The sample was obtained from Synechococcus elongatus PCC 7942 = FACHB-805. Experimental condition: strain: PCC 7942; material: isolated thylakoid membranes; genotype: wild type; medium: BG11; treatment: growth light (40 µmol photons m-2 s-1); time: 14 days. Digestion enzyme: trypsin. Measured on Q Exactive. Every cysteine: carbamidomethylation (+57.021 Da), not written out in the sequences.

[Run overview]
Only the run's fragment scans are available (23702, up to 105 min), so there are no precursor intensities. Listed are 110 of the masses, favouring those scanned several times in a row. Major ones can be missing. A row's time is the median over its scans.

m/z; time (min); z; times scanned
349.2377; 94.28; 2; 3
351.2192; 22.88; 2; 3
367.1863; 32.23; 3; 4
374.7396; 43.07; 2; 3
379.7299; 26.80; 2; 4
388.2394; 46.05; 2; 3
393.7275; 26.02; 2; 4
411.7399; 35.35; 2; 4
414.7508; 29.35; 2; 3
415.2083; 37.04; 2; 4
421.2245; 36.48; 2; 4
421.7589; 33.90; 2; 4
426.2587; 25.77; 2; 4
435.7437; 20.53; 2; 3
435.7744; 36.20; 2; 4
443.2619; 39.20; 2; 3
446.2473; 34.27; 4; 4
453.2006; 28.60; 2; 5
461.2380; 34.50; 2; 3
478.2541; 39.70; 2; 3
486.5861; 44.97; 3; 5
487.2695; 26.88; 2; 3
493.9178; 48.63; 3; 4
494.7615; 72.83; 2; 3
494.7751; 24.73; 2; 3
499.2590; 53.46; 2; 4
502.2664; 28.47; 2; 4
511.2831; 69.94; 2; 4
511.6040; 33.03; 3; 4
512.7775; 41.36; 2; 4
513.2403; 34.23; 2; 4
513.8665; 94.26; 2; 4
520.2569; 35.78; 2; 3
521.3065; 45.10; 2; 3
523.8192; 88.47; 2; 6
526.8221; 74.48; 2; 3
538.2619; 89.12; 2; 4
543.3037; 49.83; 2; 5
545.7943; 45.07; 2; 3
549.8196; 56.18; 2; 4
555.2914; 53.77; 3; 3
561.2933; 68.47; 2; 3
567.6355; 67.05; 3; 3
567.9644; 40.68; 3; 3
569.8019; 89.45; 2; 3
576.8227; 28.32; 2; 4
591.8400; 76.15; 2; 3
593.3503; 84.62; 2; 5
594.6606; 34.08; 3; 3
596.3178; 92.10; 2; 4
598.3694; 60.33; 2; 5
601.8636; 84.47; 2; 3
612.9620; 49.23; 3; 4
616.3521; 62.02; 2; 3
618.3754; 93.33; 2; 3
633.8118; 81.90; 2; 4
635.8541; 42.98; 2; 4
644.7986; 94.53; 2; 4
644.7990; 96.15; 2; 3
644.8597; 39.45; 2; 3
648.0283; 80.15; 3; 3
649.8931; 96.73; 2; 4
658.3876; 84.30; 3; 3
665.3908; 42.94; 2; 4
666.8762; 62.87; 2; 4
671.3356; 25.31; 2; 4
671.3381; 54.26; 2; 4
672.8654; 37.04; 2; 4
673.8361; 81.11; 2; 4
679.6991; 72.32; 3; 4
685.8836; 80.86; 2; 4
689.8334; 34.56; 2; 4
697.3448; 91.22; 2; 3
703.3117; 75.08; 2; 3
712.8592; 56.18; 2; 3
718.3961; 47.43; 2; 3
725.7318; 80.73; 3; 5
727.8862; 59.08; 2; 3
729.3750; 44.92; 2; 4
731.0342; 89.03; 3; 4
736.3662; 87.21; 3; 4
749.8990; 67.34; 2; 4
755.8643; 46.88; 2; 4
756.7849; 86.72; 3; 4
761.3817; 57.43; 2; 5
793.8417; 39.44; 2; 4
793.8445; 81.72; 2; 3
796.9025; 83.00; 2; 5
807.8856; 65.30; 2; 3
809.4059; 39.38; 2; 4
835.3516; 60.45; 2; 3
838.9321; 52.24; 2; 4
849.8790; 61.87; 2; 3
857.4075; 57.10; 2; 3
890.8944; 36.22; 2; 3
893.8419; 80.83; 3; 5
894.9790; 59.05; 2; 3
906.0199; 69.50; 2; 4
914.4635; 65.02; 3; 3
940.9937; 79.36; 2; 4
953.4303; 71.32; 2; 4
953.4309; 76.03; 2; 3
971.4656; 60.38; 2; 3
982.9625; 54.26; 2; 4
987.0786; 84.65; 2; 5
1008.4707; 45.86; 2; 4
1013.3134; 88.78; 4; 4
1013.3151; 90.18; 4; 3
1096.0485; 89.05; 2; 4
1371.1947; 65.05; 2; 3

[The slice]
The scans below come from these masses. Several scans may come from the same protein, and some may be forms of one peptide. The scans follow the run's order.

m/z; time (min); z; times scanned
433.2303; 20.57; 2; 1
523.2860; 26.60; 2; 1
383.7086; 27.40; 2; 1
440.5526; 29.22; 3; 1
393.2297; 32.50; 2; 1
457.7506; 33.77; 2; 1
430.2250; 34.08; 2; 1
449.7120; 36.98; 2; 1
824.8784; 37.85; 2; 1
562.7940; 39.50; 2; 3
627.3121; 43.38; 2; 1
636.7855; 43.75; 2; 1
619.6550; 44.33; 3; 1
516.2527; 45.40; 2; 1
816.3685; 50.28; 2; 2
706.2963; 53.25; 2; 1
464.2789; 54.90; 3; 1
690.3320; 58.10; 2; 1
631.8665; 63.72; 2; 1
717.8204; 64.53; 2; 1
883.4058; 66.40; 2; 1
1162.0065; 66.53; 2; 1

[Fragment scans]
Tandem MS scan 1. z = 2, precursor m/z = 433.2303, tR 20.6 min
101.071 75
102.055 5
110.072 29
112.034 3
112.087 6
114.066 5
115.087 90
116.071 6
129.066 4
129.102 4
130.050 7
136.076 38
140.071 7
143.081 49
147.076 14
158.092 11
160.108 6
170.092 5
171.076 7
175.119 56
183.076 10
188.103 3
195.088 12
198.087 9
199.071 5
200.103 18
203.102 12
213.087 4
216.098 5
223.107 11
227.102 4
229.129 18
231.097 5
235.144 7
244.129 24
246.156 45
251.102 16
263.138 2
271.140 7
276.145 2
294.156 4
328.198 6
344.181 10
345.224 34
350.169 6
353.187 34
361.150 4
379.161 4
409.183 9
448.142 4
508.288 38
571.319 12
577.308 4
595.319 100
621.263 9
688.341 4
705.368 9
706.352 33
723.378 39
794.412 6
Peak identities:
175.119,y1 +R
246.156,y2 +A
345.224,y3 +V
508.288,y4 +Y
595.319,y5 +S
723.378,y6 +Q
794.412,y7 +A
143.081,b2 +AA
271.140,b3 +Q
158.092,y1-NH3
229.129,y2-NH3
328.198,y3-NH3
577.308,y5-H2O
705.368,y6-H2O
706.352,y6-NH3
353.187,y6-H2O^2
115.087,a2
188.103,QS-CO internal
198.087,QS-H2O internal
200.103,AQ internal
216.098,QS internal
223.107,SY-CO internal
235.144,YV-CO internal
251.102,SY internal
263.138,YV internal
350.169,SYV internal
361.150,QSY-H2O internal
379.161,QSY internal
101.071,immonium Q
112.087,immonium R-NH3
136.076,immonium Y
Best candidate: AAQSYVAR - almost certain, 99%
From: heme oxygenase (biliverdin-producing) (Synpcc7942_1858, Q9Z3G6)

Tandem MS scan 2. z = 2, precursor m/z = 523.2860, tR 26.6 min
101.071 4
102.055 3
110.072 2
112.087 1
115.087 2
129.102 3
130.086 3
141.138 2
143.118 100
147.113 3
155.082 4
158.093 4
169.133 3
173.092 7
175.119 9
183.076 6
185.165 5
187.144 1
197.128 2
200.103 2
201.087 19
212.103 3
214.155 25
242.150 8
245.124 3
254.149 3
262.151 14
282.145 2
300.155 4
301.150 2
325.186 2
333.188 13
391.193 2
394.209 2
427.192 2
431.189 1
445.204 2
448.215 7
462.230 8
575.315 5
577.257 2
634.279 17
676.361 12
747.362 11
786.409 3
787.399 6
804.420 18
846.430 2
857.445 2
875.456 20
Peak identities: nothing assigned
Best candidate: not identified

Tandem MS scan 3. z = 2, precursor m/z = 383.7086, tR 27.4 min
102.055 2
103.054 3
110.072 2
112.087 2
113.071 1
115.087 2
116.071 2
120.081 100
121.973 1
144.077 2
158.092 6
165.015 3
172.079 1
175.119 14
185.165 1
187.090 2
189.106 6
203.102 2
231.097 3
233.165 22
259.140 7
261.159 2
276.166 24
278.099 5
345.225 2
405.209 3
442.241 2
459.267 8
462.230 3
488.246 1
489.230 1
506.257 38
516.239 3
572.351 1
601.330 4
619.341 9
Peak identities: nothing assigned
Best candidate: unidentified

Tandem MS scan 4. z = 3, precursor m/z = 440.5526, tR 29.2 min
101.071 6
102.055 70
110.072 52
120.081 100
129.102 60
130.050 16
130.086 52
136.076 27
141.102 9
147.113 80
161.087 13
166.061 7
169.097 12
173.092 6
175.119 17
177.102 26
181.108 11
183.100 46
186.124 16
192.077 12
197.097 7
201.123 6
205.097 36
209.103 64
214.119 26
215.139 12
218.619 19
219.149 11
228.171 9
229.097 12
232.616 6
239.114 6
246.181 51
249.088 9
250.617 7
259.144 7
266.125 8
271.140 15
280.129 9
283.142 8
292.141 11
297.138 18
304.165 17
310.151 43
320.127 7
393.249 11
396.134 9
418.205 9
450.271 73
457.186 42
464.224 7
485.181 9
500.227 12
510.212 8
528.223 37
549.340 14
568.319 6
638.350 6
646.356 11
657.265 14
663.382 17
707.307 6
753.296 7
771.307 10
Peak identities:
147.113,y1 +K
246.181,y2 +V
393.249,y3 +F
450.271,y4 +G
549.340,y5 +V
663.382,y6 +N
209.103,b2 +AH
310.151,b3 +T
457.186,b4 +M(ox)
229.097,b4^2
528.223,b5 +A
657.265,b6 +E
771.307,b7 +N
129.102,y1-H2O
130.086,y1-NH3
228.171,y2-H2O
646.356,y6-NH3
292.141,b3-H2O
464.224,b5-CH4SO
510.212,b5-H2O
707.307,b7-CH4SO
753.296,b7-H2O
181.108,a2
500.227,a5
177.102,GF-CO internal
186.124,NV-CO internal
205.097,GF internal
214.119,NV internal
239.114,HT internal
249.088,TM(ox) internal
271.140,NVG internal
304.165,VGF internal
320.127,TM(ox)A internal
418.205,NVGF internal
102.055,immonium E
110.072,immonium H
120.081,immonium F
Best candidate: AHTM(ox)AENVGFVK - almost certain, 99%
From: heme oxygenase (biliverdin-producing) (Synpcc7942_1858, Q9Z3G6)

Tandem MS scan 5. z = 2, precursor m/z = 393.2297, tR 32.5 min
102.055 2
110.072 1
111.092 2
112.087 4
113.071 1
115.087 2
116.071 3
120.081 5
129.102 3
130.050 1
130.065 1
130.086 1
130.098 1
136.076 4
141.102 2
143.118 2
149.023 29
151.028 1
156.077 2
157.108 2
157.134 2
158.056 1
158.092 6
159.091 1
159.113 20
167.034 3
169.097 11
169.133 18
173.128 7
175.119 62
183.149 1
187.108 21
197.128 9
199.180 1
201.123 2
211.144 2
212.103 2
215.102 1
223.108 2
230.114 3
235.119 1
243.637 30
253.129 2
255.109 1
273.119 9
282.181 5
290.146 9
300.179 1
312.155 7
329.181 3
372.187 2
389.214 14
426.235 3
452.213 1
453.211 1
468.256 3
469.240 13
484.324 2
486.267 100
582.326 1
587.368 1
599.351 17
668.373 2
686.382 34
Peak identities:
175.119,y1 +R
290.146,y2 +D
389.214,y3 +V
486.267,y4 +P
243.637,y4^2
599.351,y5 +L
300.179,y5^2
686.382,y6 +S
187.108,b2 +VS
157.108,y1-H2O
158.092,y1-NH3
273.119,y2-NH3
372.187,y3-NH3
468.256,y4-H2O
469.240,y4-NH3
582.326,y5-NH3
668.373,y6-H2O
169.097,b2-H2O
282.181,b3-H2O
159.113,a2
169.133,PV-CO internal
173.128,SL-CO internal
183.149,LP-CO internal
197.128,PV internal
201.123,SL internal
211.144,LP internal
215.102,VD internal
312.155,PVD internal
112.087,immonium R-NH3
Best candidate: VSLPVDR - almost certain, 99%
From: RNA-binding region RNP-1 (Synpcc7942_1999, Q31LP0)

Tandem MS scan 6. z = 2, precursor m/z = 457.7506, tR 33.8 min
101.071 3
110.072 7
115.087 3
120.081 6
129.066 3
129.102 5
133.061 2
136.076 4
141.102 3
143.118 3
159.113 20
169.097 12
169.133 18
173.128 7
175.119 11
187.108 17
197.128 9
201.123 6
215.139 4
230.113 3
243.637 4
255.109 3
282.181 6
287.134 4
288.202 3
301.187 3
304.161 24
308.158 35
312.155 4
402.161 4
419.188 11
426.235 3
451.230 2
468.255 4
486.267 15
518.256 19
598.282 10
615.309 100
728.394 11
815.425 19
Relative to scan 5, this peptide measures about 129.04 Da heavier. Shared peaks include scan 5's b2. Moved by the same mass, divided by the ion's charge: scan 5's y1 to 304.161 (y2 here), y2 to 419.188 (y3 here), y3 to 518.256 (y4 here), y4 to 615.309 (y5 here), y4^2 to 308.158 (y5^2 here).
Peak identities:
304.161,y2 +RE
419.188,y3 +D
518.256,y4 +V
615.309,y5 +P
308.158,y5^2
728.394,y6 +L
815.425,y7 +S
187.108,b2 +VS
287.134,y2-NH3
402.161,y3-NH3
598.282,y5-NH3
169.097,b2-H2O
282.181,b3-H2O
159.113,a2
169.133,PV-CO internal
173.128,SL-CO internal
197.128,PV internal
201.123,SL internal
312.155,PVD internal
468.255,PVDR internal
Best candidate: VSLPVDRE - almost certain, 99%
From: RNA-binding region RNP-1 (Synpcc7942_1999, Q31LP0)

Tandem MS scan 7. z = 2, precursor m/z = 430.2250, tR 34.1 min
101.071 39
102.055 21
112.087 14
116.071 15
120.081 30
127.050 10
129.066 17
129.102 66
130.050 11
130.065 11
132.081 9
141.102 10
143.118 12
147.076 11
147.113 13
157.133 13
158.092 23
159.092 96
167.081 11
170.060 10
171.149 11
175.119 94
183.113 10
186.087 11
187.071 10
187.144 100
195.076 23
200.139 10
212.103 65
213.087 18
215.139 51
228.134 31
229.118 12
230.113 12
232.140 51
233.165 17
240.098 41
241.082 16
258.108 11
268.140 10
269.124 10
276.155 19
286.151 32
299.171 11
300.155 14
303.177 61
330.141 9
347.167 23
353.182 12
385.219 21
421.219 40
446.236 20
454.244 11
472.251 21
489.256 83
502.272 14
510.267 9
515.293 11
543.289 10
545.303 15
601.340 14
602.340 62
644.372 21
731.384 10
Peak identities: nothing assigned
Best candidate: not identified

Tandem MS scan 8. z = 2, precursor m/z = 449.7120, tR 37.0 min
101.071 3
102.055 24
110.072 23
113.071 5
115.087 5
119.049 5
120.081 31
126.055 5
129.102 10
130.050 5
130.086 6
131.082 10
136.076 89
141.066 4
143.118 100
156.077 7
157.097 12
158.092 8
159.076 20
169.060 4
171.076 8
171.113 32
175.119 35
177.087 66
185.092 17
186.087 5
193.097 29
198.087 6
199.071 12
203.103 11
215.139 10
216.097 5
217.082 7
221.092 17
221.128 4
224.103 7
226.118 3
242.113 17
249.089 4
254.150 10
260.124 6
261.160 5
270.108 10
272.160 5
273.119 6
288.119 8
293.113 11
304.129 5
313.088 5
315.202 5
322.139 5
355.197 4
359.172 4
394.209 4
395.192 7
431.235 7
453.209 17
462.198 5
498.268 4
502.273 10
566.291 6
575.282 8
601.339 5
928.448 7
Peak identities: nothing assigned
Best candidate: none found

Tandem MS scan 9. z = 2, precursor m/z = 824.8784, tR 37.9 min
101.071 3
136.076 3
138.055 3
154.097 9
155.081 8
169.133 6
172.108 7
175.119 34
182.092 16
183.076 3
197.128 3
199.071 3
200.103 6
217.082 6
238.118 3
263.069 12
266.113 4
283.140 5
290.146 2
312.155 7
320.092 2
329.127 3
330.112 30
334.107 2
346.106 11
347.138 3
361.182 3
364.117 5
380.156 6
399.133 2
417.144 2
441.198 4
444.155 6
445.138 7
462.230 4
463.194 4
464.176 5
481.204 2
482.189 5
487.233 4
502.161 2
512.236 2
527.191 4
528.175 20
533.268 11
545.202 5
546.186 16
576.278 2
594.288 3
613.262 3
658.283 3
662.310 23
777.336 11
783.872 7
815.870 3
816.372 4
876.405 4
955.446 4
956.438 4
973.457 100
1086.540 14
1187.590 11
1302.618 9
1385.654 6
Peak identities:
175.119,y1 +R
290.146,y2 +D
361.182,y3 +A
462.230,y4 +T
533.268,y5 +A
662.310,y6 +E
777.336,y7 +D
876.405,y8 +V
973.457,y9 +P
487.233,y9^2
1086.540,y10 +L
1187.590,y11 +T
1302.618,y12 +D
200.103,b2 +QA
347.138,b3 +M(ox)
955.446,y9-H2O
956.438,y9-NH3
1385.654,y13-CH4SO
182.092,b2-H2O
183.076,b2-NH3
283.140,b3-CH4SO
329.127,b3-H2O
330.112,b3-NH3
444.155,b4-H2O
445.138,b4-NH3
545.202,b5-H2O
546.186,b5-NH3
658.283,b6-H2O
101.071,a1
172.108,a2
815.870,p-H2O^2
169.133,PV-CO internal
197.128,PV internal
199.071,DT-H2O internal
217.082,DT internal
263.069,M(ox)D internal
312.155,PVD internal
334.107,AM(ox)D internal
346.106,M(ox)DT-H2O internal
364.117,M(ox)DT internal
441.198,PVDE internal
512.236,PVDEA internal
816.372,p-H2O^2 13C
Best candidate: QAM(ox)DTLPVDEATADR - almost certain, 99%
From: heme oxygenase (biliverdin-producing) (Synpcc7942_1858, Q9Z3G6)

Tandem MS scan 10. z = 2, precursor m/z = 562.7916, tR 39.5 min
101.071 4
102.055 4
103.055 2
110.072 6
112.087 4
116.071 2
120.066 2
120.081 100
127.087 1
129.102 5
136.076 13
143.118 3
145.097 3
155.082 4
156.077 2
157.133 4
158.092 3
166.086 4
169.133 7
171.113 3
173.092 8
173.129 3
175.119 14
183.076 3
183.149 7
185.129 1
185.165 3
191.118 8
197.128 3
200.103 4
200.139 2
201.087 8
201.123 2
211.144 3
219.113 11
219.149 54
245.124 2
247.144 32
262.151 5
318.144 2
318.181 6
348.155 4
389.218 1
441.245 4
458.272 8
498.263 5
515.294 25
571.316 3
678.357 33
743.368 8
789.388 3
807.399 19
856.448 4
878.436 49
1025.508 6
Peak identities:
175.119,y1 +R
262.151,y2 +S
458.272,y4 +PV
515.294,y5 +G
678.357,y6 +Y
807.399,y7 +E
878.436,y8 +A
1025.508,y9 +F
247.144,b2 +VF
318.181,b3 +A
158.092,y1-NH3
245.124,y2-NH3
441.245,y4-NH3
498.263,y5-NH3
789.388,y7-H2O
219.149,a2
127.087,GP-CO internal
155.082,GP internal
169.133,PV-CO internal
173.092,AE-CO internal
183.076,AE-H2O internal
191.118,FA-CO internal
197.128,PV internal
201.087,AE internal
219.113,FA internal
318.144,YGP internal
348.155,FAE internal
102.055,immonium E
112.087,immonium R-NH3
120.081,immonium F
136.076,immonium Y
Best candidate: VFAEYGPVSR - almost certain, 99%
From: RNA-binding region RNP-1 (Synpcc7942_1999, Q31LP0)

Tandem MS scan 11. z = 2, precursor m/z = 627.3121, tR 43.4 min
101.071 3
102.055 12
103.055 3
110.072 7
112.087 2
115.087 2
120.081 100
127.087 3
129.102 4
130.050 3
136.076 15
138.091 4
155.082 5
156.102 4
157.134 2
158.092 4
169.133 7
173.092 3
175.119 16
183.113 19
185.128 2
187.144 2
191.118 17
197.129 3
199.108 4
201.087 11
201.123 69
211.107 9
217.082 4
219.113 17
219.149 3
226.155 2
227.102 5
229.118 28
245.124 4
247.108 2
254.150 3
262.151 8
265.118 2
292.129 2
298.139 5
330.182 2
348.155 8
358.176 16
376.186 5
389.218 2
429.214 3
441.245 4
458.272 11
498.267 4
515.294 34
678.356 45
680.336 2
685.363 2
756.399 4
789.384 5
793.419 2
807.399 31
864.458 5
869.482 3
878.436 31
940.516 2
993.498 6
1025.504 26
Relative to scan 10, this peptide measures about 129.04 Da heavier. The peaks in common include scan 10's y1, y2, y4, y5, y6, y7, y8 and y9. Shifted by that mass: that scan's b2 to 376.186 (b3 here).
Peak identities:
175.119,y1 +R
262.151,y2 +S
458.272,y4 +PV
515.294,y5 +G
678.356,y6 +Y
807.399,y7 +E
878.436,y8 +A
1025.504,y9 +F
229.118,b2 +EV
376.186,b3 +F
158.092,y1-NH3
245.124,y2-NH3
441.245,y4-NH3
498.267,y5-NH3
789.384,y7-H2O
211.107,b2-H2O
358.176,b3-H2O
429.214,b4-H2O
102.055,a1
201.123,a2
127.087,GP-CO internal
155.082,GP internal
169.133,PV-CO internal
173.092,AE-CO internal
191.118,FA-CO internal
197.129,PV internal
201.087,AE internal
219.113,FA internal
254.150,GPV internal
348.155,FAE internal
112.087,immonium R-NH3
120.081,immonium F
136.076,immonium Y
Best candidate: EVFAEYGPVSR - almost certain, 99%
From: RNA-binding region RNP-1 (Synpcc7942_1999, Q31LP0)

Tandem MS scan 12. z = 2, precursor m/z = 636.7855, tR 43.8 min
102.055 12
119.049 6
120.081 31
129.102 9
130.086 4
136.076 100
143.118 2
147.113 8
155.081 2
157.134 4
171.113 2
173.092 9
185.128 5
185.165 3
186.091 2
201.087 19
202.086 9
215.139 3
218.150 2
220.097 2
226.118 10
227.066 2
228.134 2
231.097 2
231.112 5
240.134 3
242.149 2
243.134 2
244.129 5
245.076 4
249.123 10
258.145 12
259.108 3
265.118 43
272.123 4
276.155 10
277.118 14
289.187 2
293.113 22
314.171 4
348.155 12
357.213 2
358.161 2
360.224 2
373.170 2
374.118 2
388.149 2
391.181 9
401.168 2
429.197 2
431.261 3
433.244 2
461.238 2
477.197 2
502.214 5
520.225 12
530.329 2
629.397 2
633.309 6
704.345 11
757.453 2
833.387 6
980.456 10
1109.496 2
Peak identities:
147.113,y1 +K
276.155,y2 +E
391.181,y3 +D
520.225,y4 +E
633.309,y5 +I
704.345,y6 +A
833.387,y7 +E
980.456,y8 +F
1109.496,y9 +E
293.113,b2 +YE
129.102,y1-H2O
130.086,y1-NH3
258.145,y2-H2O
373.170,y3-H2O
502.214,y4-H2O
265.118,a2
157.134,AI-CO internal
173.092,EA-CO internal
185.128,AI internal
201.087,EA internal
215.139,IE-CO internal
227.066,ED-H2O internal
243.134,IE internal
245.076,ED internal
249.123,EF-CO internal
259.108,EF-H2O internal
277.118,EF internal
314.171,EAI internal
348.155,FEA internal
358.161,IED internal
374.118,EDE internal
429.197,AIED internal
461.238,FEAI internal
477.197,EFEA internal
102.055,immonium E
120.081,immonium F
136.076,immonium Y
Best candidate: YEFEAIEDEK - almost certain, 99%
From: heme oxygenase (biliverdin-producing) (Synpcc7942_1858, Q9Z3G6)

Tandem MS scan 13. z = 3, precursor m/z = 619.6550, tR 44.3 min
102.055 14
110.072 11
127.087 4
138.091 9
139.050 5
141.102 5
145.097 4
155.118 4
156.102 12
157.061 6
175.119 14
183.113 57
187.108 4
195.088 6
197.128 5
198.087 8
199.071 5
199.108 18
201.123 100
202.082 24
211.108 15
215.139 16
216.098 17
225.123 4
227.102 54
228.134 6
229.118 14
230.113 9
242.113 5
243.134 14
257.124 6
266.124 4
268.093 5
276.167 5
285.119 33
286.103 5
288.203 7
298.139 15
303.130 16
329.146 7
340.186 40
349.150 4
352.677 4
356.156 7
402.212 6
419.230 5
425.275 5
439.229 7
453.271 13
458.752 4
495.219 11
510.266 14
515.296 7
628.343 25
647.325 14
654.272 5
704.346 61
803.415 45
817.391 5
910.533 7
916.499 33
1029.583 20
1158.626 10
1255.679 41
Peak identities:
175.119,y1 +R
276.167,y2 +T
439.229,y3 +Y
510.266,y4 +A
647.325,y5 +H
704.346,y6 +G
352.677,y6^2
803.415,y7 +V
402.212,y7^2
916.499,y8 +L
458.752,y8^2
1029.583,y9 +L
515.296,y9^2
1158.626,y10 +E
1255.679,y11 +P
628.343,y11^2
229.118,b2 +EV
211.108,b2-H2O
298.139,b3-H2O
102.055,a1
201.123,a2
187.108,VS internal
195.088,GH internal
198.087,NT-H2O internal
199.108,PE-CO internal
202.082,SN internal
215.139,EL-CO internal
216.098,NT internal
225.123,EL-H2O internal
227.102,PE internal
243.134,EL internal
266.124,GHA internal
285.119,SNT-H2O internal
303.130,SNT internal
340.186,PEL internal
453.271,PELL internal
110.072,immonium H
Best candidate: EVSNTAPELLVGHAYTR - almost certain, 99%
From: heme oxygenase (biliverdin-producing) (Synpcc7942_1858, Q9Z3G6)

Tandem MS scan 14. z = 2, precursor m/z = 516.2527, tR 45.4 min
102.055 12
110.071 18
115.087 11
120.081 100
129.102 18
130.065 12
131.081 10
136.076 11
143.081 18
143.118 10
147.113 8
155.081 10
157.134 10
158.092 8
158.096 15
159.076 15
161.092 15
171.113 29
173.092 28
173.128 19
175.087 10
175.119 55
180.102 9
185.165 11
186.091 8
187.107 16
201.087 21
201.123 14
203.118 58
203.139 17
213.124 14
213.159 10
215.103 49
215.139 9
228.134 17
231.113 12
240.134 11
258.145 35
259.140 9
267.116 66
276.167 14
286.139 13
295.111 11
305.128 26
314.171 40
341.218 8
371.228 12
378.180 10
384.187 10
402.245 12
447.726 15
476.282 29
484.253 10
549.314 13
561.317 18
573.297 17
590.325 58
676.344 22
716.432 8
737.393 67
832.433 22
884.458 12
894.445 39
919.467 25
Peak identities:
175.119,y1 +R
276.167,y2 +T
476.282,y4 +SL
590.325,y5 +N
737.393,y6 +F
884.458,y7 +F
295.111,b2 +M(ox)F
158.092,y1-NH3
259.140,y2-NH3
573.297,y5-NH3
231.113,b2-CH4SO
378.180,b3-CH4SO
267.116,a2
484.253,p-CH4SO^2
120.081,immonium F
Best candidate: M(ox)FFNSLTR - almost certain, 99%
From: heme oxygenase (biliverdin-producing) (Synpcc7942_1858, Q9Z3G6)

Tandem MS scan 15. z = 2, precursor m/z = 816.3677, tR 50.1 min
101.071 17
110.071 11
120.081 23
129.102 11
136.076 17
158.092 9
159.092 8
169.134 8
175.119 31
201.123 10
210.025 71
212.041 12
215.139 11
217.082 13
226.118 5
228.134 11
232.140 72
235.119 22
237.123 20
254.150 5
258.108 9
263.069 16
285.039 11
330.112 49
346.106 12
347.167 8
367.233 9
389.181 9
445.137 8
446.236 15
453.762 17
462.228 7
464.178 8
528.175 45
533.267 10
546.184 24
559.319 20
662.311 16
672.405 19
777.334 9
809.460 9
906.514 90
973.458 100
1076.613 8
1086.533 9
Relative to scan 9, the neutral mass is about 17.02 Da lighter. The peaks in common include scan 9's y1, y4, y5, y6, y7, y9 and y10. Moved by the same mass: that scan's b3 to 330.112.
Peak identities:
175.119,y1 +R
462.228,y4 +TAD
533.267,y5 +A
662.311,y6 +E
777.334,y7 +D
973.458,y9 +PV
1086.533,y10 +L
330.112,b3 +(pyro)-QAM(ox)
445.137,b4 +D
546.184,b5 +T
158.092,y1-NH3
528.175,b5-H2O
101.071,immonium Q
Best candidate: (pyro)-QAM(ox)DTLPVDEATADR - almost certain, 99%
From: heme oxygenase (biliverdin-producing) (Synpcc7942_1858, Q9Z3G6)

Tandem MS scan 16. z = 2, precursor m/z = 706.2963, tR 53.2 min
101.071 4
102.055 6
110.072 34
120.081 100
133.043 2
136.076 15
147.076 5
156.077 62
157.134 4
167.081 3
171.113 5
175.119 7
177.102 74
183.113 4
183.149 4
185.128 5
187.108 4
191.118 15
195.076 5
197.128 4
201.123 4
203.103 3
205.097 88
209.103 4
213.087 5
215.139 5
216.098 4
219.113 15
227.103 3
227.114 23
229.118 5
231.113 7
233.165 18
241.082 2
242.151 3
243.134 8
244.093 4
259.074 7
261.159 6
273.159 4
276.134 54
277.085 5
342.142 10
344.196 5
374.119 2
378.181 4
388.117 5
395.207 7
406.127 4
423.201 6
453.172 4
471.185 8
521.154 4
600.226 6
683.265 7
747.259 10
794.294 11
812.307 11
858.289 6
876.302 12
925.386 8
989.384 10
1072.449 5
Peak identities:
156.077,y1 +H
227.114,y2 +A
342.142,y3 +D
471.185,y4 +E
600.226,y5 +E
747.259,y6 +M(ox)
876.302,y7 +E
989.384,y8 +I
205.097,b2 +GF
276.134,b3 +A
423.201,b4 +F
209.103,y2-H2O
453.172,y4-H2O
683.265,y6-CH4SO
812.307,y7-CH4SO
858.289,y7-H2O
925.386,y8-CH4SO
177.102,a2
395.207,a4
191.118,FA-CO internal
215.139,IE-CO internal
219.113,FA internal
233.165,FI-CO internal
243.134,IE internal
259.074,EM(ox)-H2O internal
261.159,FI internal
277.085,EM(ox) internal
374.119,EED internal
388.117,EM(ox)E-H2O internal
406.127,EM(ox)E internal
521.154,M(ox)EED internal
102.055,immonium E
110.072,immonium H
120.081,immonium F
Best candidate: GFAFIEM(ox)EEDAH - almost certain, 99%
From: RNA-binding region RNP-1 (Synpcc7942_1999, Q31LP0)

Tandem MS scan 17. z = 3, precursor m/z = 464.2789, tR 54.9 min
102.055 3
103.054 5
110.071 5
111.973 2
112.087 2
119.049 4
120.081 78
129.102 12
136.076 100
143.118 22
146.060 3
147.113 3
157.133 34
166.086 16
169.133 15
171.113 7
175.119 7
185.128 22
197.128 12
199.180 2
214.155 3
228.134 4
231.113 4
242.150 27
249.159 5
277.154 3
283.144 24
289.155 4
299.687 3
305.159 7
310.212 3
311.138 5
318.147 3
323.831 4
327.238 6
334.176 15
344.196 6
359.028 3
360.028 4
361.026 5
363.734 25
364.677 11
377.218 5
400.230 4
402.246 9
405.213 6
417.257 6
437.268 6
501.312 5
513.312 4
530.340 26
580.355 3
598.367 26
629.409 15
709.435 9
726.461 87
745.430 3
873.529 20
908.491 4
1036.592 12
Peak identities:
147.113,y1 +K
417.257,y3 +NR
530.340,y4 +L
629.409,y5 +V
726.461,y6 +P
363.734,y6^2
873.529,y7 +F
437.268,y7^2
1036.592,y8 +Y
185.128,b2 +IA
242.150,b3 +G
129.102,y1-H2O
400.230,y3-NH3
513.312,y4-NH3
709.435,y6-NH3
157.133,a2
214.155,a3
143.118,GI-CO internal
169.133,PV-CO internal
171.113,GI internal
197.128,PV internal
228.134,LN internal
249.159,IY-CO internal
277.154,IY internal
283.144,YF-CO internal
310.212,PVL internal
311.138,YF internal
334.176,GIY internal
344.196,FPV internal
405.213,AGIY internal
580.355,PVLNR internal
112.087,immonium R-NH3
120.081,immonium F
136.076,immonium Y
Best candidate: IAGIYFPVLNRK - almost certain, 99%
From: heme oxygenase (biliverdin-producing) (Synpcc7942_1858, Q9Z3G6)

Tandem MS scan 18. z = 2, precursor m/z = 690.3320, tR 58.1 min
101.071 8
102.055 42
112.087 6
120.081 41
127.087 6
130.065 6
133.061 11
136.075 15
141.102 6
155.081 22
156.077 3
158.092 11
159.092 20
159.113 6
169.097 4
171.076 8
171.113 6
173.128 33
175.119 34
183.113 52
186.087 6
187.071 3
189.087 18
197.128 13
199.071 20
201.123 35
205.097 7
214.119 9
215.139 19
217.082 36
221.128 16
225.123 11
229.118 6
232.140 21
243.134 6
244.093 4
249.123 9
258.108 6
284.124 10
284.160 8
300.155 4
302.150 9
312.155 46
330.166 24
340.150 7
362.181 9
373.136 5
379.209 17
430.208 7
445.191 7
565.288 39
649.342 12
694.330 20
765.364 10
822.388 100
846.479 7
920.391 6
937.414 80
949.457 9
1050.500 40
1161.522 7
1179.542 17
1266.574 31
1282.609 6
Peak identities:
175.119,y1 +R
232.140,y2 +G
379.209,y3 +F
565.288,y4 +W
694.330,y5 +E
765.364,y6 +A
822.388,y7 +G
937.414,y8 +D
1050.500,y9 +L
1179.542,y10 +E
1266.574,y11 +S
201.123,b2 +IS
330.166,b3 +E
158.092,y1-NH3
362.181,y3-NH3
920.391,y8-NH3
1161.522,y10-H2O
183.113,b2-H2O
312.155,b3-H2O
173.128,a2
189.087,SE-CO internal
199.071,SE-H2O internal
205.097,FG internal
215.139,EL-CO internal
217.082,SE internal
225.123,EL-H2O internal
229.118,LD internal
243.134,EL internal
244.093,DGA internal
258.108,GAE internal
373.136,DGAE internal
445.191,SELD internal
102.055,immonium E
112.087,immonium R-NH3
120.081,immonium F
159.092,immonium W
Best candidate: ISELDGAEWFGR - almost certain, 99%
From: RNA-binding region RNP-1 (Synpcc7942_1999, Q31LP0)

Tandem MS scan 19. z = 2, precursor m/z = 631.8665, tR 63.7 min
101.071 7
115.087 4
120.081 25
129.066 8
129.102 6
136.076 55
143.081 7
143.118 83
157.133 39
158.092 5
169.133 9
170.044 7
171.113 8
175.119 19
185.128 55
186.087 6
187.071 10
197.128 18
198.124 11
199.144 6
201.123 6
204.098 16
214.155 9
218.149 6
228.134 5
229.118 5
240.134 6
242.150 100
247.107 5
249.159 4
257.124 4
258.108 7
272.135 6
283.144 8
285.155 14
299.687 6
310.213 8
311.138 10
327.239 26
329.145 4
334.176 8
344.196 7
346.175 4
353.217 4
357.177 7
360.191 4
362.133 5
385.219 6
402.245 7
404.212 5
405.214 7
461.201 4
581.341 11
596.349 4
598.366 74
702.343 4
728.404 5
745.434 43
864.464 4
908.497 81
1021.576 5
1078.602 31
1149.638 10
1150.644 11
Against scan 17, the neutral mass is about 128.10 Da lighter. Recurring here: that scan's b2 and b3. Shifted by that mass, divided by the ion's charge: that scan's y4 to 402.245 (y3 here), y6 to 598.366 (y5 here), y6^2 to 299.687 (y5^2 here), y7 to 745.434 (y6 here), y8 to 908.497 (y7 here).
Peak identities:
175.119,y1 +R
402.245,y3 +LN
598.366,y5 +PV
299.687,y5^2
745.434,y6 +F
908.497,y7 +Y
1021.576,y8 +I
1078.602,y9 +G
1149.638,y10 +A
185.128,b2 +IA
242.150,b3 +G
158.092,y1-NH3
272.135,y2-NH3
385.219,y3-NH3
581.341,y5-NH3
728.404,y6-NH3
157.133,a2
214.155,a3
101.071,AG-CO internal
129.066,AG internal
143.118,GI-CO internal
169.133,PV-CO internal
171.113,GI internal
197.128,PV internal
228.134,LN internal
283.144,YF-CO internal
310.213,PVL internal
311.138,YF internal
334.176,GIY internal
344.196,FPV internal
405.214,AGIY internal
120.081,immonium F
136.076,immonium Y
1150.644,y10 13C
Best candidate: IAGIYFPVLNR - almost certain, 99%
From: heme oxygenase (biliverdin-producing) (Synpcc7942_1858, Q9Z3G6)

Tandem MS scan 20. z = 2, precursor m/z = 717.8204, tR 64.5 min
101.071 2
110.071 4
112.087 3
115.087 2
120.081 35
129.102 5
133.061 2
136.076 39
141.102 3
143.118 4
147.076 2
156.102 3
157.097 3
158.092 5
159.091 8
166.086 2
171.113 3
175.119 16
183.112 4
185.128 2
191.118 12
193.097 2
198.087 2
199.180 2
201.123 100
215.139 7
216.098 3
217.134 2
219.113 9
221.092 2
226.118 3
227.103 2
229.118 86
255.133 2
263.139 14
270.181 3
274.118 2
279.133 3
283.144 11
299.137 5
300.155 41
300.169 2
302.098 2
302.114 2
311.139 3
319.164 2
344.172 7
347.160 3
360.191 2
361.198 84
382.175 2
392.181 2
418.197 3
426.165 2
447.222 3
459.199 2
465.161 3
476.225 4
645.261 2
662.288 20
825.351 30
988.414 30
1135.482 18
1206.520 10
Peak identities:
175.119,y1 +R
361.198,y2 +W
476.225,y3 +D
662.288,y5 +GE
825.351,y6 +Y
988.414,y7 +Y
1135.482,y8 +F
1206.520,y9 +A
229.118,b2 +DL
300.155,b3 +A
447.222,b4 +F
158.092,y1-NH3
344.172,y2-NH3
459.199,y3-NH3
645.261,y5-NH3
201.123,a2
185.128,LA internal
191.118,AF-CO internal
193.097,YG-CO internal
219.113,AF internal
221.092,YG internal
274.118,DW-CO internal
283.144,FY-CO internal
302.098,GED internal
302.114,DW internal
311.139,FY internal
382.175,AFY internal
465.161,YGED internal
112.087,immonium R-NH3
120.081,immonium F
136.076,immonium Y
159.091,immonium W
Best candidate: DLAFYYGEDWR - almost certain, 99%
From: heme oxygenase (biliverdin-producing) (Synpcc7942_1858, Q9Z3G6)

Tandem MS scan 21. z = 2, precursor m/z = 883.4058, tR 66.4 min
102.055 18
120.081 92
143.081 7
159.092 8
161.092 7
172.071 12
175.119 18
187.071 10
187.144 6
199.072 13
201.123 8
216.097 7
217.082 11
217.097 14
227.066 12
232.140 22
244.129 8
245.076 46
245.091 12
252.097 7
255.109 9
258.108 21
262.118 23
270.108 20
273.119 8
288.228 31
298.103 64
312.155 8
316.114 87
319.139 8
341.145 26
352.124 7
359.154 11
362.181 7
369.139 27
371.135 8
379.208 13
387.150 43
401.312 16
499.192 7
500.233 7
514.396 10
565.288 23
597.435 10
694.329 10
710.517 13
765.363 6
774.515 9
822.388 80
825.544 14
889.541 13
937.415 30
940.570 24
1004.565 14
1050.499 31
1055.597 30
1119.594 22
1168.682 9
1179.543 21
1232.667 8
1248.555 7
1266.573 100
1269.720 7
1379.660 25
Relative to scan 18, the neutral mass is about 386.15 Da heavier. The peaks in common include scan 18's y4, y5, y6, y7, y8, y9, y10 and y11.
Peak identities:
175.119,y1 +R
232.140,y2 +G
379.208,y3 +F
565.288,y4 +W
694.329,y5 +E
765.363,y6 +A
822.388,y7 +G
937.415,y8 +D
1050.499,y9 +L
1179.543,y10 +E
1266.573,y11 +S
1379.660,y12 +I
245.076,b2 +ED
316.114,b3 +A
387.150,b4 +A
500.233,b5 +I
362.181,y3-NH3
1248.555,y11-H2O
227.066,b2-H2O
298.103,b3-H2O
369.139,b4-H2O
102.055,a1
217.082,a2
359.154,a4
143.081,AA internal
187.071,DA internal
201.123,IS internal
258.108,DAA internal
120.081,immonium F
159.092,immonium W
Best candidate: EDAAISELDGAEWFGR - almost certain, 99%
From: RNA-binding region RNP-1 (Synpcc7942_1999, Q31LP0)

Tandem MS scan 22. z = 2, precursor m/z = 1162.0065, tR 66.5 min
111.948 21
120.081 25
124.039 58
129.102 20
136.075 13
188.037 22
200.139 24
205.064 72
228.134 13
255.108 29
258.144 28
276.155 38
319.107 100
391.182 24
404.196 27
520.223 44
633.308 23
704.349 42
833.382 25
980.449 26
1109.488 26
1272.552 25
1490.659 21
Compared with scan 12, this peptide measures about 1050.44 Da heavier. The peaks in common include that scan's y2, y3, y4, y5, y6, y7, y8 and y9.
Peak identities:
276.155,y2 +EK
391.182,y3 +D
520.223,y4 +E
633.308,y5 +I
704.349,y6 +A
833.382,y7 +E
980.449,y8 +F
1109.488,y9 +E
1272.552,y10 +Y
1490.659,y12 +AF
205.064,b2 +GM(ox)
319.107,b3 +N
129.102,y1-H2O
258.144,y2-H2O
255.108,b3-CH4SO
200.139,NL-CO internal
228.134,NL internal
120.081,immonium F
136.075,immonium Y
Best candidate: GM(ox)NLDGAGTAFYEFEAIEDEK - almost certain, 99%
From: heme oxygenase (biliverdin-producing) (Synpcc7942_1858, Q9Z3G6)

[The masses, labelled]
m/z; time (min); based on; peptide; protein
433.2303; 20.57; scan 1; AAQSYVAR; heme oxygenase (biliverdin-producing) (Q9Z3G6)
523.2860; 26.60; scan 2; no label; -
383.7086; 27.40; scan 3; no label; -
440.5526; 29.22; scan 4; AHTM(ox)AENVGFVK; heme oxygenase (biliverdin-producing) (Q9Z3G6)
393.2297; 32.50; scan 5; VSLPVDR; RNA-binding region RNP-1 (Q31LP0)
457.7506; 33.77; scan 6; VSLPVDRE; RNA-binding region RNP-1 (Q31LP0)
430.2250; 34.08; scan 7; no label; -
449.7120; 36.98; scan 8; no label; -
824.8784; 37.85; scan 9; QAM(ox)DTLPVDEATADR; heme oxygenase (biliverdin-producing) (Q9Z3G6)
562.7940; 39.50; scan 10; VFAEYGPVSR; RNA-binding region RNP-1 (Q31LP0)
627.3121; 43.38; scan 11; EVFAEYGPVSR; RNA-binding region RNP-1 (Q31LP0)
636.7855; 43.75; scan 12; YEFEAIEDEK; heme oxygenase (biliverdin-producing) (Q9Z3G6)
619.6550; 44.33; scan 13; EVSNTAPELLVGHAYTR; heme oxygenase (biliverdin-producing) (Q9Z3G6)
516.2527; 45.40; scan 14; M(ox)FFNSLTR; heme oxygenase (biliverdin-producing) (Q9Z3G6)
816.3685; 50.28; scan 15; (pyro)-QAM(ox)DTLPVDEATADR; heme oxygenase (biliverdin-producing) (Q9Z3G6)
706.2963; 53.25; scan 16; GFAFIEM(ox)EEDAH; RNA-binding region RNP-1 (Q31LP0)
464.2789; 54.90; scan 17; IAGIYFPVLNRK; heme oxygenase (biliverdin-producing) (Q9Z3G6)
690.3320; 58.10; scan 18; ISELDGAEWFGR; RNA-binding region RNP-1 (Q31LP0)
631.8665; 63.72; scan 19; IAGIYFPVLNR; heme oxygenase (biliverdin-producing) (Q9Z3G6)
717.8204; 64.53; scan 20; DLAFYYGEDWR; heme oxygenase (biliverdin-producing) (Q9Z3G6)
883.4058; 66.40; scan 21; EDAAISELDGAEWFGR; RNA-binding region RNP-1 (Q31LP0)
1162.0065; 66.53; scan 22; GM(ox)NLDGAGTAFYEFEAIEDEK; heme oxygenase (biliverdin-producing) (Q9Z3G6)

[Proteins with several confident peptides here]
- Scans 1, 4, 9, 12, 13, 14, 15, 17, 19, 20 and 22: 10 peptides of heme oxygenase (biliverdin-producing) (Synpcc7942_1858, Q9Z3G6). These scans cover residues 16-27, 66-77, 83-93, 101-108, 111-127, 145-165, 173-187 and 217-224 of its 238 residues.
- Scans 5, 6, 10, 11, 16, 18 and 21: 7 peptides of RNA-binding region RNP-1 (Synpcc7942_1999, Q31LP0). These scans cover residues 19-37 and 43-70 of its 95 residues.